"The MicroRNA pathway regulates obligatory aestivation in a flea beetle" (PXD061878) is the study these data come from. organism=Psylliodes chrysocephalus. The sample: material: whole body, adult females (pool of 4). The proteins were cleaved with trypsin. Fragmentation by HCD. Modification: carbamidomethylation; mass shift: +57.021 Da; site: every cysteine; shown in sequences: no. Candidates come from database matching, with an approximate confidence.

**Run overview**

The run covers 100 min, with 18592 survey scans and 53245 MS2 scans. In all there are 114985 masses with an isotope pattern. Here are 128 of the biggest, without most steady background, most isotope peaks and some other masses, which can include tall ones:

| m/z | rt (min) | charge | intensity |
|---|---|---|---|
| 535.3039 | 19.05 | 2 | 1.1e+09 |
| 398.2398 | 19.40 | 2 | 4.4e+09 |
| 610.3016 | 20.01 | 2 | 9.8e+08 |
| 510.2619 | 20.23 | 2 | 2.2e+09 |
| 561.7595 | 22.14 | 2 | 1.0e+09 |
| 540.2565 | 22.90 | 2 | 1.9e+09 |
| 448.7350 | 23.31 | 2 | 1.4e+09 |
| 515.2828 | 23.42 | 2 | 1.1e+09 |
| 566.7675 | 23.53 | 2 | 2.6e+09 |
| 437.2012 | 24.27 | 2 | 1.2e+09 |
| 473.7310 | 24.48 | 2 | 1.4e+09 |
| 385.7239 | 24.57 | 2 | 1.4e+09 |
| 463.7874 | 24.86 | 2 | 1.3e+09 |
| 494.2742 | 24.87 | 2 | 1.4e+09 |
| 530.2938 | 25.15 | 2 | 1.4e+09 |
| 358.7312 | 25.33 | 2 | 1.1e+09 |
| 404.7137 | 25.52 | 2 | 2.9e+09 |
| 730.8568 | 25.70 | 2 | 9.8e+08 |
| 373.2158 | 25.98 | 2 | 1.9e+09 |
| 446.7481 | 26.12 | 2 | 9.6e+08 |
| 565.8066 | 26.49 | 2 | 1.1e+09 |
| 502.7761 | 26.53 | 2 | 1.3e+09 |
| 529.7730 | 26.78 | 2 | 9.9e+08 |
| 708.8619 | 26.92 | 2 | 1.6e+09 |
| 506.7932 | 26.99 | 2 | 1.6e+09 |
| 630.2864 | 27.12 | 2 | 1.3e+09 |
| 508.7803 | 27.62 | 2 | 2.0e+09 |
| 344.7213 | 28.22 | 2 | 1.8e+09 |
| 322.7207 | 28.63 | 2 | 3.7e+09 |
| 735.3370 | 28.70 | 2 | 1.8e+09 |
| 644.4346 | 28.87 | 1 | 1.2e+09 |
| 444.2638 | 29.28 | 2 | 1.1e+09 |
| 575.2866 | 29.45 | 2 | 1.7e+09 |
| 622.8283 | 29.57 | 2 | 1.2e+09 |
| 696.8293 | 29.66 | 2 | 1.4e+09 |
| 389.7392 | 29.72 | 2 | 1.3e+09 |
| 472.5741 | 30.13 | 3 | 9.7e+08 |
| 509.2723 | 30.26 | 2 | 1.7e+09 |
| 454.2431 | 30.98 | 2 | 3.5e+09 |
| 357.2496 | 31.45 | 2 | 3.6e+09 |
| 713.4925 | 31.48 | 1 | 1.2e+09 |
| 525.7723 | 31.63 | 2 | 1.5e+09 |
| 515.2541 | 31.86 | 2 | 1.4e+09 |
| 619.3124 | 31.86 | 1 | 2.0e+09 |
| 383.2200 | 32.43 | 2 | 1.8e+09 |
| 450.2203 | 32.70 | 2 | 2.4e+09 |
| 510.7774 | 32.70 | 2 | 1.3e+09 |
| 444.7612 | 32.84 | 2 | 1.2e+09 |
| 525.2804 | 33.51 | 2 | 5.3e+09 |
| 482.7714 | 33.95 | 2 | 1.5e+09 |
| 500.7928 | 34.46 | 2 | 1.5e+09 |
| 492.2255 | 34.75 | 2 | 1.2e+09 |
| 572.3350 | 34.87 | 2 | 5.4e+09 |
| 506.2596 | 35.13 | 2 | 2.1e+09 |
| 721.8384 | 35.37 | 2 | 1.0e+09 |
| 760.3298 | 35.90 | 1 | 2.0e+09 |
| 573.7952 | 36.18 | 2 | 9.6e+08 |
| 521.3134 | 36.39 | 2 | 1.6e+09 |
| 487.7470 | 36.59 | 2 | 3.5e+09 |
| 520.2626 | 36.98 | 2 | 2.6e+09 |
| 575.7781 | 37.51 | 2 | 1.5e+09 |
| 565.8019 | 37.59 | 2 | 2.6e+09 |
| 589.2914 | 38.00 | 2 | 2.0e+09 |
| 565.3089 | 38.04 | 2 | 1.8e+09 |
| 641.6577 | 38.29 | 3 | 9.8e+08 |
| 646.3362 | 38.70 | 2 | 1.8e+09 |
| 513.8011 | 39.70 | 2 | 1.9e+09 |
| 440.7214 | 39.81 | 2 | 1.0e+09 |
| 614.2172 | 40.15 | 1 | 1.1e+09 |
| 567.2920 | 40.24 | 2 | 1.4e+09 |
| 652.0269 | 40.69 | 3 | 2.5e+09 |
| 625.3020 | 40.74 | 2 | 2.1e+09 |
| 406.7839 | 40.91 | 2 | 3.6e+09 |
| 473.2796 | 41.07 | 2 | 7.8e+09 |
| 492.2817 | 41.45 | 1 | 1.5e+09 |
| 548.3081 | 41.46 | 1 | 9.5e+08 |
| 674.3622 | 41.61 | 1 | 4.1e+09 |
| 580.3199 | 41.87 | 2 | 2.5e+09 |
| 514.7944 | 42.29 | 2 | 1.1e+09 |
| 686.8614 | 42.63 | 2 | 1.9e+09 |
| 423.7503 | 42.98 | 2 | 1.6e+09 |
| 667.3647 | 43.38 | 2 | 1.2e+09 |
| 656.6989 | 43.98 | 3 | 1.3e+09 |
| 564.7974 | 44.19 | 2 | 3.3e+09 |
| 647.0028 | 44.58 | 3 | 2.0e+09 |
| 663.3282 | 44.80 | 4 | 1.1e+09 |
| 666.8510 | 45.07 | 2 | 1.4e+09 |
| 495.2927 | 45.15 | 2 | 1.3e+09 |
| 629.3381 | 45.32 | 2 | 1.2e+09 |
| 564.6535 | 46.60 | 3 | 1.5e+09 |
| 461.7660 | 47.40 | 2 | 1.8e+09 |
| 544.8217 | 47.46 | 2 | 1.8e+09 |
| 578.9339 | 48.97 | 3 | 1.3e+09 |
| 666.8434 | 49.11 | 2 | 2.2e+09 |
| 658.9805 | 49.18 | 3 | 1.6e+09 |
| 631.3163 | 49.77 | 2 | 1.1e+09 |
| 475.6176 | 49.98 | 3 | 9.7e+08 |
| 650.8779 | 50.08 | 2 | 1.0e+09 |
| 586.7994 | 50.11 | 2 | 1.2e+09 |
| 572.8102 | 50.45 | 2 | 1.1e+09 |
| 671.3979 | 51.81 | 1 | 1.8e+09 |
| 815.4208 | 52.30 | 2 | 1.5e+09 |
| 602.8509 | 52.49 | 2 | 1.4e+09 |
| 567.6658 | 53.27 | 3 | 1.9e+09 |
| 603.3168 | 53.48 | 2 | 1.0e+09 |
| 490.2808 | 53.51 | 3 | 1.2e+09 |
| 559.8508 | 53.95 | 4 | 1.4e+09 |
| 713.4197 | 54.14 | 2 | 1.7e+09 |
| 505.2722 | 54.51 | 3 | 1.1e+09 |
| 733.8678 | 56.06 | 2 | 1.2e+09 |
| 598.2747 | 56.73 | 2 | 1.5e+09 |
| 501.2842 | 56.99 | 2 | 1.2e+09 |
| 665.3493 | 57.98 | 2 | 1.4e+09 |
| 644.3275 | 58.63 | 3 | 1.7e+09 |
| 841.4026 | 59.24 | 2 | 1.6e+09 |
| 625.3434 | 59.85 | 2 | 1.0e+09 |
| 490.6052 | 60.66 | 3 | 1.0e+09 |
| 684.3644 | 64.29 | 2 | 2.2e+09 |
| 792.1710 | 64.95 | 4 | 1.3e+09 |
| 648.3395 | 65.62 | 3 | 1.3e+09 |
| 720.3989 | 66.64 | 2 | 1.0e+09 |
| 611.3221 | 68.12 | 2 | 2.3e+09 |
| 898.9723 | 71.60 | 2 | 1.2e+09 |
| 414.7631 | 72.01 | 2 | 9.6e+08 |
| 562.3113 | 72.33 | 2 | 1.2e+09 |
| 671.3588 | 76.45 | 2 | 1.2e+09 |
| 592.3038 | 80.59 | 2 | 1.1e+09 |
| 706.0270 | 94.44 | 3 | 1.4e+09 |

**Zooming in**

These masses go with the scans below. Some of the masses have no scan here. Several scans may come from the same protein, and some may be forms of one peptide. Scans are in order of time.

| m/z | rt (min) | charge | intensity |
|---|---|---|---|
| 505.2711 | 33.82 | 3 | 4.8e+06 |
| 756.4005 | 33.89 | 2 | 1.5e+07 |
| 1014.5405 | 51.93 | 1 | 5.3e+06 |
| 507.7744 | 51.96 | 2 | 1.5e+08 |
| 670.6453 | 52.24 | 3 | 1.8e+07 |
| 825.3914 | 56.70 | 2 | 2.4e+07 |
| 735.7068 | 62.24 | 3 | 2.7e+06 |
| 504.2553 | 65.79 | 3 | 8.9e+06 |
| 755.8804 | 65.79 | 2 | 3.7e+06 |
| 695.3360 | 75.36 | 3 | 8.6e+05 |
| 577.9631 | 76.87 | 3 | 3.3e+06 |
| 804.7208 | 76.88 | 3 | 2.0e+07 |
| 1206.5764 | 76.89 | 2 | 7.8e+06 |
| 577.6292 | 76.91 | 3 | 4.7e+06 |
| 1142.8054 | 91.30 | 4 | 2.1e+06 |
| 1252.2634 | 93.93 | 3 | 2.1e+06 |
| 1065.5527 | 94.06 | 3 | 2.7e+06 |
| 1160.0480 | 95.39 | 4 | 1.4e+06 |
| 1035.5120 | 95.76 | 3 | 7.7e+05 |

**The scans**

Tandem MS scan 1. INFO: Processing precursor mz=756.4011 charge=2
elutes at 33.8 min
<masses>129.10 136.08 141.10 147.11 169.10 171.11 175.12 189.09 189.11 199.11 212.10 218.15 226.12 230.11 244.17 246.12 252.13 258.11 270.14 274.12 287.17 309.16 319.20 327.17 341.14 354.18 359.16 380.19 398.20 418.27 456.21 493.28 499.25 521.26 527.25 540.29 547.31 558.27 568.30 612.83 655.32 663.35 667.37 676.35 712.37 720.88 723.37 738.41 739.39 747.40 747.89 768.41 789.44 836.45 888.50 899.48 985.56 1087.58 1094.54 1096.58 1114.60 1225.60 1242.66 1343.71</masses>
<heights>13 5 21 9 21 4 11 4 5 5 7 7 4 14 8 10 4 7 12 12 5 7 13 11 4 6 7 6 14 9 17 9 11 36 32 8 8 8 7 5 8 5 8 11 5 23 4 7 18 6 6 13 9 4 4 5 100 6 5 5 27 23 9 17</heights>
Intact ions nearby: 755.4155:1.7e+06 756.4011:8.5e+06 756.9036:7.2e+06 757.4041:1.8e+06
Annotation: y1 +K = 147.11 | y2 +A = 218.15 | y3 +T = 319.20 | y4 +V = 418.27 | y5 +E = 547.31 | y6 +E = 676.35 | y7 +I = 789.44 | y8 +V = 888.50 | y9 +P = 985.56 | y9++ = 493.28 | y10 +E = 1114.60 | y11 +Q = 1242.66 | y12 +T = 1343.71 | y13++ +P = 720.88 | b2 +AP = 169.10 | b3 +T = 270.14 | b4 +Q = 398.20 | b5 +E = 527.25 | b7 +PV = 723.37 | b8 +I = 836.45 | b10 +EE = 1094.54 | y1-H2O = 129.10 | y11-H2O++ = 612.83 | y12-H2O++ = 663.35 | y13-NH3++ = 712.37 | b3-H2O = 252.13 | b4-H2O = 380.19 | a2 = 141.10 | a5 = 499.25 | precursor-H2O++ = 747.40 | precursor-NH3++ = 747.89 | internal PT-CO = 171.11 | internal PT = 199.11 | internal TQ-H2O = 212.10 | internal TQ = 230.11 | internal QE = 258.11 | internal PTQ-H2O = 309.16 | internal PTQ = 327.17 | internal TQE-H2O = 341.14 | internal TQE = 359.16 | internal PTQE = 456.21 | internal PVIEE = 568.30 | internal PVIEEV = 667.37
Best hit: APTQEPVIEEVTAK, 99%
Protein: Thioredoxin domain-containing protein (PSYICH_LOCUS13822, A0A9P0DBS1)

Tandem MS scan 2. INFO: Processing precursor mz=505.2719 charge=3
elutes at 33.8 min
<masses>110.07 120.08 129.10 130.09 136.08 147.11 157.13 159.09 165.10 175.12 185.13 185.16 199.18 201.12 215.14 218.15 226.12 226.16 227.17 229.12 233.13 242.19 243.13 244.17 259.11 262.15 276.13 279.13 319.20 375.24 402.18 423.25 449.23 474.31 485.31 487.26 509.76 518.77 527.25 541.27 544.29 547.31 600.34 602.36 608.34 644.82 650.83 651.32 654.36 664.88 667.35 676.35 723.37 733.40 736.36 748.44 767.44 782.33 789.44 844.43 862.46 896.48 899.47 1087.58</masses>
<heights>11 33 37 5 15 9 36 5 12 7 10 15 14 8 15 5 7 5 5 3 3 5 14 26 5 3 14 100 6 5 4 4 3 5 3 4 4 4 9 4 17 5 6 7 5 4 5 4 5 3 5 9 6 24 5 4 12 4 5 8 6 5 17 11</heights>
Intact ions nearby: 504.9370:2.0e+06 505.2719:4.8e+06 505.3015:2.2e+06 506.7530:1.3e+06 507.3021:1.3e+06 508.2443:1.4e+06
Annotation: y1 +K = 147.11 | y2 +A = 218.15 | y3 +T = 319.20 | y5 +EV = 547.31 | y6 +E = 676.35 | y7 +I = 789.44 | b5 = 527.25 | b7 +PV = 723.37 | y1-H2O = 129.10 | y1-NH3 = 130.09 | y2-NH3 = 201.12
Best hit: APTQEPVIEEVTAK as its M+2 isotope, 90%
Protein: Thioredoxin domain-containing protein (PSYICH_LOCUS13822, A0A9P0DBS1)

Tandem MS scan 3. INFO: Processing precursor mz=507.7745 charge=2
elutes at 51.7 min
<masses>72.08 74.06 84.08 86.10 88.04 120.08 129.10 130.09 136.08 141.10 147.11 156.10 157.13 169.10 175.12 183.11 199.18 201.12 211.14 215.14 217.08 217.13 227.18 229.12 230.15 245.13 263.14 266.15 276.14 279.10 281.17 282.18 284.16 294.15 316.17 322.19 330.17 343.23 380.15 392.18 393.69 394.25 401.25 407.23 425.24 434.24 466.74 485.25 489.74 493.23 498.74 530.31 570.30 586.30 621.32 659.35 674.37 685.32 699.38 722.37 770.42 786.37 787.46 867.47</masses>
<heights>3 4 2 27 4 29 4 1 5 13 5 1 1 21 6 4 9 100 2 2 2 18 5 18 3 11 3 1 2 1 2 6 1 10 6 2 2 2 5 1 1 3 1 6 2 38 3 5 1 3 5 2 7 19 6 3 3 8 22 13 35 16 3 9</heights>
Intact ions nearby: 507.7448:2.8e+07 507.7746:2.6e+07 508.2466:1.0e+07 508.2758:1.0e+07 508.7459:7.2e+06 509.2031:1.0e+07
Annotation: y1 +R = 175.12 | y2 +F = 322.19 | y3 +Y = 485.25 | y4 +T = 586.30 | y5 +L = 699.38 | y6 +A = 770.42 | y7 +P = 867.47 | y7++ = 434.24 | b2 +FP = 245.13 | b3 +A = 316.17 | y7-H2O++ = 425.24 | a2 = 217.13 | internal PA-CO = 141.10 | internal PA = 169.10 | internal LT = 215.14 | internal PAL = 282.18 | Imm-T = 74.06 | Imm-L/I = 86.10 | Imm-F = 120.08 | Imm-Y = 136.08
Best hit: FPALTYFR, 99%
Protein: Thioredoxin domain-containing protein (PSYICH_LOCUS13822, A0A9P0DBS1)

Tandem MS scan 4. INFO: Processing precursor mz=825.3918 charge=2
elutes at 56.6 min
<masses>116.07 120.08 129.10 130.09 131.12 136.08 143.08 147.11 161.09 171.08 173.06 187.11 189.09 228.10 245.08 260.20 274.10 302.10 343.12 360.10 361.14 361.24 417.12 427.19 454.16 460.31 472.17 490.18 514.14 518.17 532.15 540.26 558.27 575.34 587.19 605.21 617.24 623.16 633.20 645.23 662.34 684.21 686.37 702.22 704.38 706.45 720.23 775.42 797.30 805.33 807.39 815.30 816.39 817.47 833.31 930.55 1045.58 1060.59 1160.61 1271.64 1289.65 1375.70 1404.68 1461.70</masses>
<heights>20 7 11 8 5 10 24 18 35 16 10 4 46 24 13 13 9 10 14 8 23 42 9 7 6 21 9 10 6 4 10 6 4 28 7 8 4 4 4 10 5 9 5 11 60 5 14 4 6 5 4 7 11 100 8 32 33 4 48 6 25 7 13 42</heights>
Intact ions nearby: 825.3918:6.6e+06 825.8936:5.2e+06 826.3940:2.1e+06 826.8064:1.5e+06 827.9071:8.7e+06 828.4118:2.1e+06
Annotation: y1 +K = 147.11 | y2 +L = 260.20 | y3 +T = 361.24 | y4 +V = 460.31 | y5 +D = 575.34 | y6 +E = 704.38 | y7 +I = 817.47 | y8 +I = 930.55 | y9 +D = 1045.58 | y10 +D = 1160.61 | y11 +E = 1289.65 | y12 +D = 1404.68 | y13 +G = 1461.70 | b2 +ST = 189.09 | b4 +GD = 361.14 | b5 +E = 490.18 | b6 +D = 605.21 | b7 +D = 720.23 | b8 +I = 833.31 | y1-H2O = 129.10 | y1-NH3 = 130.09 | y6-H2O = 686.37 | y11-H2O = 1271.64 | b2-H2O = 171.08 | b3-H2O = 228.10 | b4-H2O = 343.12 | b5-H2O = 472.17 | b6-H2O = 587.19 | b7-H2O = 702.22 | b8-H2O = 815.30 | a2 = 161.09 | precursor-H2O++ = 816.39 | internal GD = 173.06 | internal DE = 245.08 | internal TGD = 274.10 | internal GDE = 302.10 | internal DED = 360.10 | internal GDED = 417.12
Best hit: STGDEDDIIEDVTLK, 99%
Protein: Thioredoxin domain-containing protein (PSYICH_LOCUS13822, A0A9P0DBS1)

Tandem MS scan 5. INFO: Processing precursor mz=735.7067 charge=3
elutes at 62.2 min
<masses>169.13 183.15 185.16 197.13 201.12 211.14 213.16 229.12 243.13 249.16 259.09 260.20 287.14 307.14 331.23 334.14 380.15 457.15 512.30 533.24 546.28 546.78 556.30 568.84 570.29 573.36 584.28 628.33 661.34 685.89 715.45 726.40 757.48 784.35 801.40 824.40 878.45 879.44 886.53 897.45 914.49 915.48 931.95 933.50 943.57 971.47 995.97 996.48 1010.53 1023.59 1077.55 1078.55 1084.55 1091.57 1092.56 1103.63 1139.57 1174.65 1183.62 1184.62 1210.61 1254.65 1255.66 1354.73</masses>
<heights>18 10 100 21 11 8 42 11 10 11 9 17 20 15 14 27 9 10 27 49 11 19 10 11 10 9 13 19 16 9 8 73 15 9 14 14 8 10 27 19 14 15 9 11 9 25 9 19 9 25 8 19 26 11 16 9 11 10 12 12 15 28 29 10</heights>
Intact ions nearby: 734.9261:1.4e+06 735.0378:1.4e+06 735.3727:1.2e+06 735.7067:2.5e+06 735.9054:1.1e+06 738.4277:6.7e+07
Annotation: y2 +CK = 307.14 | y4 +PE = 533.24 | y5 +K = 661.34 | y6 +Y = 824.40 | y7 +F = 971.47 | y8 +L = 1084.55 | y9 +V = 1183.62 | y10 +A = 1254.65 | y16++ = 995.97 | b2 +IV = 213.16 | a2 = 185.16 | internal TDY = 380.15 | y16++ isotope = 996.48 | y9 isotope = 1184.62 | y10 isotope = 1255.66
Best hit: IVEETDYVAVLFYKPECK as its M+2 isotope, 99%
Protein: a variant or close relative of Thioredoxin domain-containing protein (PSYICH_LOCUS13822, A0A9P0DBS1)

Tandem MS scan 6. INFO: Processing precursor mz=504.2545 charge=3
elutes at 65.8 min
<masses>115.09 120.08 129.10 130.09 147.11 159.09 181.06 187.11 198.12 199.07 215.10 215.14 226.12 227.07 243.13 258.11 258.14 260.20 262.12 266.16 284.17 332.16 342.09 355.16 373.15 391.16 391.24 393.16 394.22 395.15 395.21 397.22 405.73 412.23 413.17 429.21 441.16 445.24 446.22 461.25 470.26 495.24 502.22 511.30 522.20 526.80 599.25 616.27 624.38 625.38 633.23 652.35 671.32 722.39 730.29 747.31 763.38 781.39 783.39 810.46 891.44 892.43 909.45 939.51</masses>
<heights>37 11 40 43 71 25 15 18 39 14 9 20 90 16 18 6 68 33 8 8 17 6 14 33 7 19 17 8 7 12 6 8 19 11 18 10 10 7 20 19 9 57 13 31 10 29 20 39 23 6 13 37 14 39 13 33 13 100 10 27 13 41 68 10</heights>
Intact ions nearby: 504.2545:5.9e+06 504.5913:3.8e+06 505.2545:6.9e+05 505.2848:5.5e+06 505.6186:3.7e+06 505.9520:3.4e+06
Annotation: y1 +K = 147.11 | y2 +H = 284.17 | y3 +Q = 412.23 | y4 +V = 511.30 | y5 +L = 624.38 | y6 +W = 810.46 | y6++ = 405.73 | y7 +E = 939.51 | y7++ = 470.26 | y8++ +L = 526.80 | y1-H2O = 129.10 | y1-NH3 = 130.09 | y2-H2O = 266.16 | y3-H2O = 394.22 | y3-NH3 = 395.21 | y6-NH3++ = 397.22 | y7-H2O++ = 461.25 | b2-H2O = 227.07 | b3-H2O = 342.09 | b4-H2O = 441.16 | internal LEW = 429.21 | Imm-W = 159.09
Best hit: EDDVLEWLVQHK, 99%
Protein: Thioredoxin domain-containing protein (PSYICH_LOCUS13822, A0A9P0DBS1)

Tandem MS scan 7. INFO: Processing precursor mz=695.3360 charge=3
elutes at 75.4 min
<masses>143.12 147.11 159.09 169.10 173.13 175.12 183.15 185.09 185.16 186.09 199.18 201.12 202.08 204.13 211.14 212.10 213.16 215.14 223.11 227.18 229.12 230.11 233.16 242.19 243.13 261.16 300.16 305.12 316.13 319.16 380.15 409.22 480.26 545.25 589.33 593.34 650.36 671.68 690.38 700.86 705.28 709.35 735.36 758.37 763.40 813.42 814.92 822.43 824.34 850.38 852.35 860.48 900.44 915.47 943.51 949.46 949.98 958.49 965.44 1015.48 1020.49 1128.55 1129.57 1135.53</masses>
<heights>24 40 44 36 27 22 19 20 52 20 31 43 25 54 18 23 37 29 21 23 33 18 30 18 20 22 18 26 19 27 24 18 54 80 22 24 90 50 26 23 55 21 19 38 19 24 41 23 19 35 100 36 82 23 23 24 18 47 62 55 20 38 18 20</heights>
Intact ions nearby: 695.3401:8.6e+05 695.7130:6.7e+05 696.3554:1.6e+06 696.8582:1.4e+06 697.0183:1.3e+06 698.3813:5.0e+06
Annotation: y1 +K = 147.11 | y5 = 545.25 | y6 +C = 705.28 | y7 +F = 852.35 | y8 +L = 965.44 | y10 +AV = 1135.53 | b2 +IV = 213.16 | b7 = 850.38 | b8 +V = 949.46 | b9 +A = 1020.49 | a2 = 185.16 | internal TDY = 380.15
Best hit: IVEETDYVAVLFCPDADK, 99%
Protein: Thioredoxin domain-containing protein (PSYICH_LOCUS13822, A0A9P0DBS1)

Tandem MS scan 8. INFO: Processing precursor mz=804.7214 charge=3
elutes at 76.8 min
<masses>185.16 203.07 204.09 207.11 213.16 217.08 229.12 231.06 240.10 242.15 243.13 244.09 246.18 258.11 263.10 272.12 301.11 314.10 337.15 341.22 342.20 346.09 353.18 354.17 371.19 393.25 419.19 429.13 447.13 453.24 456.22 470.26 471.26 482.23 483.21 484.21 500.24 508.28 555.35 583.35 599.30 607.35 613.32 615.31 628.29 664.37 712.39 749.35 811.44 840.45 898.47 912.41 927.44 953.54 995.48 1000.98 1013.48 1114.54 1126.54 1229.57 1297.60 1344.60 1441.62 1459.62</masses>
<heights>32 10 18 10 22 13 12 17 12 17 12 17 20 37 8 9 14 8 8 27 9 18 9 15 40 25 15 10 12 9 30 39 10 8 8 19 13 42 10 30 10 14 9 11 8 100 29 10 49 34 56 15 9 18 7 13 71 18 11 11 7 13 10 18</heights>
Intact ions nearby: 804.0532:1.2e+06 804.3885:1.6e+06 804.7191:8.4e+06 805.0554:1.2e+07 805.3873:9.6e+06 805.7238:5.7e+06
Annotation: y2 +VK = 246.18 | y3 +F = 393.25 | y4 +D = 508.28 | y5 +V = 607.35 | y6 +G = 664.37 | y7 +F = 811.44 | y8 +S = 898.47 | y10 +TD = 1114.54 | y11 +D = 1229.57 | y12 +D = 1344.60 | y13 +D = 1459.62 | b2 +VL = 213.16 | b3 +Q = 341.22 | b4 +E = 470.26 | b5 +L = 583.35 | b6 +E = 712.39 | b7 +Q = 840.45 | b8 +I = 953.54 | y9-H2O = 995.48 | y13-H2O = 1441.62 | b4-NH3 = 453.24 | a2 = 185.16 | a5 = 555.35 | internal DS = 203.07 | internal DT = 217.08 | internal ID = 229.12 | internal DD = 231.06 | internal QE-H2O = 240.10 | internal LQ = 242.15 | internal EL = 243.13 | internal QE = 258.11 | internal DF = 263.10 | internal GVD = 272.12 | internal DDD = 346.09 | internal LQE-H2O = 353.18 | internal LQE = 371.19 | internal FGVD = 419.19 | internal DDDT = 447.13 | internal QELE = 500.24
Best hit: VLQELEQIDDDTDSFGVDFVK, 99%
Protein: Thioredoxin domain-containing protein (PSYICH_LOCUS13822, A0A9P0DBS1)

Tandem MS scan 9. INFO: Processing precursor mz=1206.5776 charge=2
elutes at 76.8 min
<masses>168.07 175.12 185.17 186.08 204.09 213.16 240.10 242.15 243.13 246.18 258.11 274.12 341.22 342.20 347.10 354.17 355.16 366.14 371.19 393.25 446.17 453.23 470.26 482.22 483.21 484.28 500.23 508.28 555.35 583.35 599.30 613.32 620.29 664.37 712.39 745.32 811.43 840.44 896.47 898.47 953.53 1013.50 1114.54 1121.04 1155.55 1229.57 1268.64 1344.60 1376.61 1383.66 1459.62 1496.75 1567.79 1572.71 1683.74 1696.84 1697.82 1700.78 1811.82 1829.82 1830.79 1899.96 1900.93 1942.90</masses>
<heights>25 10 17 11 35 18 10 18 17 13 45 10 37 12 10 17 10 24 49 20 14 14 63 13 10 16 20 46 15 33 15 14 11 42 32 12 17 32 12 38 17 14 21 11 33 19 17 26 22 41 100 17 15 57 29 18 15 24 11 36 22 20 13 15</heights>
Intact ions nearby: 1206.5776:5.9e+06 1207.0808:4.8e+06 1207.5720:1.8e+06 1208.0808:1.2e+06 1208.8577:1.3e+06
Same neutral mass as scan 8, at another charge and at about the same time. The peaks in common include scan 8's y4, y6, y7, y8, y10, y11, y12 and y13.
Annotation: y2 +VK = 246.18 | y3 +F = 393.25 | y4 +D = 508.28 | y6 +GV = 664.37 | y7 +F = 811.43 | y8 +S = 898.47 | y9 +D = 1013.50 | y10 +T = 1114.54 | y11 +D = 1229.57 | y12 +D = 1344.60 | y13 +D = 1459.62 | y14 +I = 1572.71 | y15 +Q = 1700.78 | y16 +E = 1829.82 | y17 +L = 1942.90 | b2 +VL = 213.16 | b3 +Q = 341.22 | b4 +E = 470.26 | b5 +L = 583.35 | b6 +E = 712.39 | b7 +Q = 840.44 | b8 +I = 953.53 | y15-NH3 = 1683.74 | b4-NH3 = 453.23 | a2 = 185.17 | a5 = 555.35 | internal QE-H2O = 240.10 | internal LQ = 242.15 | internal EL = 243.13 | internal QE = 258.11 | internal LQE = 371.19 | internal LQEL = 484.28 | internal QELE = 500.23
Best hit: VLQELEQIDDDTDSFGVDFVK, 99%
Protein: Thioredoxin domain-containing protein (PSYICH_LOCUS13822, A0A9P0DBS1)

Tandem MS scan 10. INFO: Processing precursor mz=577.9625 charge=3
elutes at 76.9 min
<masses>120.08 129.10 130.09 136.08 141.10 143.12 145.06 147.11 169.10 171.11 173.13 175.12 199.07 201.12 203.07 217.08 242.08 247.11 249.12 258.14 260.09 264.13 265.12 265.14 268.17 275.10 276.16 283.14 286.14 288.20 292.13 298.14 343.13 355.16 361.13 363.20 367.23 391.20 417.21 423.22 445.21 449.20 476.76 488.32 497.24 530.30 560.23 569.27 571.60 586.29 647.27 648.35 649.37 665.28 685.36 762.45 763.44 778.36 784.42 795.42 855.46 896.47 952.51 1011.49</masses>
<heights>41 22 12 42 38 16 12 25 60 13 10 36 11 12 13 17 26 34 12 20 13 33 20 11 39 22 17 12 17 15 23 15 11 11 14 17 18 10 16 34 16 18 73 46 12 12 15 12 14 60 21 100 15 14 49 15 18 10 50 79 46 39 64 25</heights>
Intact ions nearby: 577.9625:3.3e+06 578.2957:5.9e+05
Annotation: y1 +K = 147.11 | y2 +E = 276.16 | y3 +F = 423.22 | y4 +Y = 586.29 | y5 +V = 685.36 | y6 +V = 784.42 | y7 +A = 855.46 | y8 +P = 952.51 | y8++ = 476.76 | b6 = 665.28 | b7 +L = 778.36 | y1-H2O = 129.10 | y1-NH3 = 130.09 | y2-H2O = 258.14 | b2-H2O = 275.10 | b4-H2O = 445.21 | b5-H2O = 560.23 | b6-H2O = 647.27 | a2 = 265.12 | internal PAV = 268.17 | internal GLD = 286.14 | internal PAVV = 367.23 | internal YGLD = 449.20 | internal PAVVY = 530.30 | Imm-F = 120.08 | Imm-Y = 136.08
Best hit: EYGLDSLPAVVYFEK as its M+2 isotope, 99%
Protein: Thioredoxin domain-containing protein (PSYICH_LOCUS13822, A0A9P0DBS1)

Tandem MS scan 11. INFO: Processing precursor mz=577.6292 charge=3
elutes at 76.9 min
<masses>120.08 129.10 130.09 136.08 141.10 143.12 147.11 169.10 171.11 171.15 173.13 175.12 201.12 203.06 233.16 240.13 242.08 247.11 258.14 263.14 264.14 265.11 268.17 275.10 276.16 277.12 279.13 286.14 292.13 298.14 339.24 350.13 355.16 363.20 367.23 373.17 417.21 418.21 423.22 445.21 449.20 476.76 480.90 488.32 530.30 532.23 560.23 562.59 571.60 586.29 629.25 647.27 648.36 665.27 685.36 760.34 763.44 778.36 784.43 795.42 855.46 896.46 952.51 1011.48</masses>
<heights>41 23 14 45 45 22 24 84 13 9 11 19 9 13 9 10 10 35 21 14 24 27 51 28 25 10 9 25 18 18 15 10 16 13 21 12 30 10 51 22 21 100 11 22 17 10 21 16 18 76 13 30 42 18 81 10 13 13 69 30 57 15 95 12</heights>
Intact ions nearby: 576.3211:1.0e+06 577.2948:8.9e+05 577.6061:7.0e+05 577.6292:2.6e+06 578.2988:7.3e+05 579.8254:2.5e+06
Annotation: y1 +K = 147.11 | y2 +E = 276.16 | y3 +F = 423.22 | y4 +Y = 586.29 | y5 +V = 685.36 | y6 +V = 784.43 | y7 +A = 855.46 | y8 +P = 952.51 | y8++ = 476.76 | b3 +EYG = 350.13 | b6 +LDS = 665.27 | b7 +L = 778.36 | y1-H2O = 129.10 | y1-NH3 = 130.09 | y2-H2O = 258.14 | b2-H2O = 275.10 | b4-H2O = 445.21 | b5-H2O = 560.23 | b6-H2O = 647.27 | b7-H2O = 760.34 | a2 = 265.11 | internal PA-CO = 141.10 | internal GL-CO = 143.12 | internal PA = 169.10 | internal GL = 171.11 | internal SL-CO = 173.13 | internal SL = 201.12 | internal DS = 203.06 | internal VY = 263.14 | internal PAV = 268.17 | internal GLD = 286.14 | internal PAVV = 367.23 | internal GLDS = 373.17 | internal YGLD = 449.20 | internal PAVVY = 530.30 | Imm-F = 120.08 | Imm-Y = 136.08
Best hit: EYGLDSLPAVVYFEK as its M+1 isotope, 99%
Protein: Thioredoxin domain-containing protein (PSYICH_LOCUS13822, A0A9P0DBS1)

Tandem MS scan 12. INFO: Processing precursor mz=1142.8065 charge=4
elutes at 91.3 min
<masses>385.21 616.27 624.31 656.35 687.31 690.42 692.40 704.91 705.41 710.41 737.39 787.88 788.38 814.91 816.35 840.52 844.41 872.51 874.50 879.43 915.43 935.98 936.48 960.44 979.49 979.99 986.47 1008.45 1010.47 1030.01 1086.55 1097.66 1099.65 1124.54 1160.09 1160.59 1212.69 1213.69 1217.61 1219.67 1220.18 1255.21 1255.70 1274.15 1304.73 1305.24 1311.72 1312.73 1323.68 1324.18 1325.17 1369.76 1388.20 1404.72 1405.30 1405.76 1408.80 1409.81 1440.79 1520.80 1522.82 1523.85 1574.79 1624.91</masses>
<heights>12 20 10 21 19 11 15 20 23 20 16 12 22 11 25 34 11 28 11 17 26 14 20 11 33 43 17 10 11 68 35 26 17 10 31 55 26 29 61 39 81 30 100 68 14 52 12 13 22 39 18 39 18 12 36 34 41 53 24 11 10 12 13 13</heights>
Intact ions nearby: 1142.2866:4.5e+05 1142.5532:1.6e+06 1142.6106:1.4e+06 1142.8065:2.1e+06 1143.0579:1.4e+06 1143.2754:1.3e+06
Annotation: y11 = 1311.72 | y11++ = 656.35 | y14++ +AMD = 814.91 | y15++ +E = 879.43 | y16++ +L = 935.98 | y16+++ = 624.31 | y17++ +S = 979.49 | y18++ +T = 1030.01 | y19++ +L = 1086.55 | y20++ +F = 1160.09 | y21++ +D = 1217.61 | y22++ +L = 1274.15 | y23++ +V = 1323.68 | b6 = 710.41 | b16++ = 960.44 | b6-H2O = 692.40 | y16++ isotope = 936.48 | y17++ isotope = 979.99 | y20++ isotope = 1160.59 | y11 isotope = 1312.73 | y23++ isotope = 1324.18
Best hit: EKEPIIYEGDLMDEEQVLDFLTSLEAMDLPDRIEEVNAR as its M+3 isotope, 85%; or none of these, 15%
Protein: Thioredoxin domain-containing protein (PSYICH_LOCUS13822, A0A9P0DBS1)

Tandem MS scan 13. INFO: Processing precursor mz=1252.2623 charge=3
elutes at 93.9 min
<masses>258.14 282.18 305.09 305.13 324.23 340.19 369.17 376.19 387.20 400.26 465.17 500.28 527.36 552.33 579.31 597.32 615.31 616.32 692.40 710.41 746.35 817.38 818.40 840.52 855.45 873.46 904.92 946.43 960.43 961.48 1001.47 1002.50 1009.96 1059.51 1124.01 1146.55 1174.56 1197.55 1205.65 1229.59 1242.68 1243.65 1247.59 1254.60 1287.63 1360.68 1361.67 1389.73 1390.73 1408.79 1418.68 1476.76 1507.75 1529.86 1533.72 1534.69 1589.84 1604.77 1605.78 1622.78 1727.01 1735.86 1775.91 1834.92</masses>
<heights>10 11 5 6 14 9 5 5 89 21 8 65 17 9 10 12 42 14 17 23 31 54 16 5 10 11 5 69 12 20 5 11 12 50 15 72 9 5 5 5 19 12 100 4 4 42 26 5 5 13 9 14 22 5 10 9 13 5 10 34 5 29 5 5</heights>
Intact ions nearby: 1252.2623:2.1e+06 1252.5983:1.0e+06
Annotation: y3 +PDR = 387.20 | y4 +L = 500.28 | y5 +D = 615.31 | y6 +M = 746.35 | y7 +A = 817.38 | y8 +E = 946.43 | y9 +L = 1059.51 | y10 +S = 1146.55 | y11 +T = 1247.59 | y12 +L = 1360.68 | y13 +F = 1507.75 | y14 +D = 1622.78 | y15 +L = 1735.86 | y16 +V = 1834.92 | b2 +EK = 258.14 | b5 +EPI = 597.32 | b6 +I = 710.41 | b7 +Y = 873.46 | b8 +E = 1002.50 | b10 +GD = 1174.56 | b11 +L = 1287.63 | b12 +M = 1418.68 | b13 +D = 1533.72 | b16++ +EEQ = 960.43 | b17++ +V = 1009.96 | b19++ +LD = 1124.01 | b20++ +F = 1197.55 | y11-H2O = 1229.59 | y14-H2O = 1604.77 | b3-H2O = 369.17 | b5-H2O = 579.31 | b6-H2O = 692.40 | b7-H2O = 855.45 | b17-NH3++ = 1001.47 | internal PII = 324.23 | internal EPI = 340.19 | internal LDF = 376.19 | y14-H2O isotope = 1605.78
Best hit: EKEPIIYEGDLMDEEQVLDFLTSLEAMDLPDR as its M+1 isotope, 99%
Protein: Thioredoxin domain-containing protein (PSYICH_LOCUS13822, A0A9P0DBS1)

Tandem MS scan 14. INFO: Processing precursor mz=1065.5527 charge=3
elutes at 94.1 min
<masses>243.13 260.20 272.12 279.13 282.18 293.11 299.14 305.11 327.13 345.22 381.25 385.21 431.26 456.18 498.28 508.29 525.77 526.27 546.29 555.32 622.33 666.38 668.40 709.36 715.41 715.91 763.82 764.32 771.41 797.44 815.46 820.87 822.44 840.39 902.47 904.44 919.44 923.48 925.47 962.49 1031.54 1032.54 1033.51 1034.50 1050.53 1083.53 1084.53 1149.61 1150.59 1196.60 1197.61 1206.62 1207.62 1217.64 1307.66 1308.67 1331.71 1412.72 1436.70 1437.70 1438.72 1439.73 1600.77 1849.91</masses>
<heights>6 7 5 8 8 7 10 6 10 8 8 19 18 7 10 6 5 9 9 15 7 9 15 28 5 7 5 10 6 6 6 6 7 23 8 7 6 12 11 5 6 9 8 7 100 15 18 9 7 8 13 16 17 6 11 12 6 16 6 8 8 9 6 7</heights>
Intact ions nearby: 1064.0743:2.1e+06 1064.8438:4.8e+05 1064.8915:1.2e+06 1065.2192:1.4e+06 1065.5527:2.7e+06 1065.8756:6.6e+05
Annotation: y2 +LK = 260.20 | y4 +GN = 431.26 | y5 +D = 546.29 | y6 +Y = 709.36 | y7 +M = 840.39 | y9 +PI = 1050.53 | y9++ = 525.77 | y10 +V = 1149.61 | y11 +G = 1206.62 | y12 +T = 1307.66 | y13 +E = 1436.70 | b4 = 385.21 | b5 +I = 498.28 | b6 +G = 555.32 | b7 +I = 668.40 | b8 +F = 815.46 | b12 = 1217.64 | y9-NH3 = 1033.51 | b10-H2O = 1031.54 | internal EI = 243.13 | internal AAE = 272.12 | internal PAL = 282.18 | internal YE = 293.11 | internal YY-CO = 299.14 | internal YY = 327.13 | internal PALV = 381.25 | internal YYE = 456.18 | y9++ isotope = 526.27 | b10-H2O isotope = 1032.54 | y11 isotope = 1207.62 | y12 isotope = 1308.67 | y13 isotope = 1437.70 | y13 2nd isotope = 1438.72
Best hit: LAAEIGIFSFPALVYYETGVPIMYDGNLK as its M+3 isotope, 99%
Protein: a variant or close relative of Thioredoxin domain-containing protein (PSYICH_LOCUS13822, A0A9P0DBS1)

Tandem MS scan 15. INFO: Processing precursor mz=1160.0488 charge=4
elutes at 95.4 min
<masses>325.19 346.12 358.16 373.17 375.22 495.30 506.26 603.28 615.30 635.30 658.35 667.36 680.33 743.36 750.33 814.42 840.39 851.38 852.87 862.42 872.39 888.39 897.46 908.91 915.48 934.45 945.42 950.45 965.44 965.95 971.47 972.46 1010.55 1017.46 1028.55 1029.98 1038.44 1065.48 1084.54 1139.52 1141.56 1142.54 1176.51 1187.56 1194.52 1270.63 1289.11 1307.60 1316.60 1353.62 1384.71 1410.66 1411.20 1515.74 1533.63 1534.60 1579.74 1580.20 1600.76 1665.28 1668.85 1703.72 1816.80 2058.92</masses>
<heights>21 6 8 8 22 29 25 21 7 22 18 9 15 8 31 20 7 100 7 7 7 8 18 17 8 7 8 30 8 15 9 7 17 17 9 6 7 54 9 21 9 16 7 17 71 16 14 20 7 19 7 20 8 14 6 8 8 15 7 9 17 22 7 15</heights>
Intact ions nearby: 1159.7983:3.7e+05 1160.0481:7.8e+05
Annotation: y3 +LDK = 375.22 | y4 +M = 506.26 | y5 +E = 635.30 | y6 +D = 750.33 | y7 +T = 851.38 | y8 +V = 950.45 | y9 +D = 1065.48 | y10 +E = 1194.52 | y11 +I = 1307.60 | y14++ +KDE = 840.39 | y19++ = 1139.52 | y21++ +WL = 1289.11 | y22++ +E = 1353.62 | b5 = 495.30 | b6 +Y = 658.35 | b9 +DGD = 945.42 | b11 +LE = 1187.56 | b12 +E = 1316.60 | b15 +EEE = 1703.72 | b16 +I = 1816.80 | b18 +LE = 2058.92 | y10-H2O = 1176.51 | internal IPN = 325.19 | internal TDE = 346.12 | internal DLE = 358.16 | internal PNIYD = 603.28
Best hit: GIPNIYDGDLEEEEEILEWLVEQLEKDEIEDVTDEMLDK as its M+2 isotope, 99%
Protein: Thioredoxin domain-containing protein (PSYICH_LOCUS13822, A0A9P0DBS1)

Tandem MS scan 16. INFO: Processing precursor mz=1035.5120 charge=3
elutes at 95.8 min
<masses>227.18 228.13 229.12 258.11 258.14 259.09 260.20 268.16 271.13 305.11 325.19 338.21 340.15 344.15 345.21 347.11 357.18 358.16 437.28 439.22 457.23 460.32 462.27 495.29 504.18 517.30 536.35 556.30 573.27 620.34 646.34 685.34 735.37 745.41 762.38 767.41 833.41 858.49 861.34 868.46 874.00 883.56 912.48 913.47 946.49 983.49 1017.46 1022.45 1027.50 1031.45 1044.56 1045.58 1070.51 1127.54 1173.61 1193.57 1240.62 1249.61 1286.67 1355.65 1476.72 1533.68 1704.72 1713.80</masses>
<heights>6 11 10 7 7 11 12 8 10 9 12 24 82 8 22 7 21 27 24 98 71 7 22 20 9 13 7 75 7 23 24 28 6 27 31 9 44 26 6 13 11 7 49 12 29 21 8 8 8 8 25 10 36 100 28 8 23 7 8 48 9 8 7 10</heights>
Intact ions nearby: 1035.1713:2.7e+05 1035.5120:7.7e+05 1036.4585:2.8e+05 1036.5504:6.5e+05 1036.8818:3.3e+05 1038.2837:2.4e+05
Annotation: y4 = 517.30 | y5 +E = 646.34 | y6 +V = 745.41 | y7 +L = 858.49 | y8 +W = 1044.56 | y9 +E = 1173.61 | y10 +L = 1286.67 | b3 +GIP = 268.16 | b5 +NI = 495.29 | y2-H2O = 258.14
Best hit: GIPNIYDGDLEEEEEILEWLVEQLEK as its M+2 isotope, 90%
Protein: Thioredoxin domain-containing protein (PSYICH_LOCUS13822, A0A9P0DBS1)

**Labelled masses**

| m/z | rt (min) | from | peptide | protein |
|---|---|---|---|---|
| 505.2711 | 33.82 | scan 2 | APTQEPVIEEVTAK as its M+2 isotope | Thioredoxin domain-containing protein (A0A9P0DBS1) |
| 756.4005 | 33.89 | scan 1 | APTQEPVIEEVTAK | Thioredoxin domain-containing protein (A0A9P0DBS1) |
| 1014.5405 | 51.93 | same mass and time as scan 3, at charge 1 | FPALTYFR | Thioredoxin domain-containing protein (A0A9P0DBS1) |
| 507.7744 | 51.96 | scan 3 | FPALTYFR | Thioredoxin domain-containing protein (A0A9P0DBS1) |
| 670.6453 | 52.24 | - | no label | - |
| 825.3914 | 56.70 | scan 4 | STGDEDDIIEDVTLK | Thioredoxin domain-containing protein (A0A9P0DBS1) |
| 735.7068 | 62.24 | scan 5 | IVEETDYVAVLFYKPECK as its M+2 isotope | a variant or close relative of Thioredoxin domain-containing protein (A0A9P0DBS1) |
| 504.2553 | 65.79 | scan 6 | EDDVLEWLVQHK | Thioredoxin domain-containing protein (A0A9P0DBS1) |
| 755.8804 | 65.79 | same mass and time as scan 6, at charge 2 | EDDVLEWLVQHK | Thioredoxin domain-containing protein (A0A9P0DBS1) |
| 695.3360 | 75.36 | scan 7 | IVEETDYVAVLFCPDADK | Thioredoxin domain-containing protein (A0A9P0DBS1) |
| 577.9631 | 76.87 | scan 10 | EYGLDSLPAVVYFEK as its M+2 isotope | Thioredoxin domain-containing protein (A0A9P0DBS1) |
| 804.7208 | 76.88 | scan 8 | VLQELEQIDDDTDSFGVDFVK | Thioredoxin domain-containing protein (A0A9P0DBS1) |
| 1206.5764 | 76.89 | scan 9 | VLQELEQIDDDTDSFGVDFVK | Thioredoxin domain-containing protein (A0A9P0DBS1) |
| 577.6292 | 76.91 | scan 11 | EYGLDSLPAVVYFEK as its M+1 isotope | Thioredoxin domain-containing protein (A0A9P0DBS1) |
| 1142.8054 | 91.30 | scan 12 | EKEPIIYEGDLMDEEQVLDFLTSLEAMDLPDRIEEVNAR as its M+3 isotope | Thioredoxin domain-containing protein (A0A9P0DBS1) |
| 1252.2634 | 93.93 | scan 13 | EKEPIIYEGDLMDEEQVLDFLTSLEAMDLPDR as its M+1 isotope | Thioredoxin domain-containing protein (A0A9P0DBS1) |
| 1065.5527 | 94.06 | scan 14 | LAAEIGIFSFPALVYYETGVPIMYDGNLK as its M+3 isotope | a variant or close relative of Thioredoxin domain-containing protein (A0A9P0DBS1) |
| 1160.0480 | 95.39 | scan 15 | GIPNIYDGDLEEEEEILEWLVEQLEKDEIEDVTDEMLDK as its M+2 isotope | Thioredoxin domain-containing protein (A0A9P0DBS1) |
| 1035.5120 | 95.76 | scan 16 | GIPNIYDGDLEEEEEILEWLVEQLEK as its M+2 isotope | Thioredoxin domain-containing protein (A0A9P0DBS1) |

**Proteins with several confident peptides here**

- Scans 1, 2, 3, 4, 5, 6, 7, 8, 9, 10, 11, 12, 13, 14, 15 and 16: 13 peptides of Thioredoxin domain-containing protein (PSYICH_LOCUS13822, A0A9P0DBS1) or of its close relatives.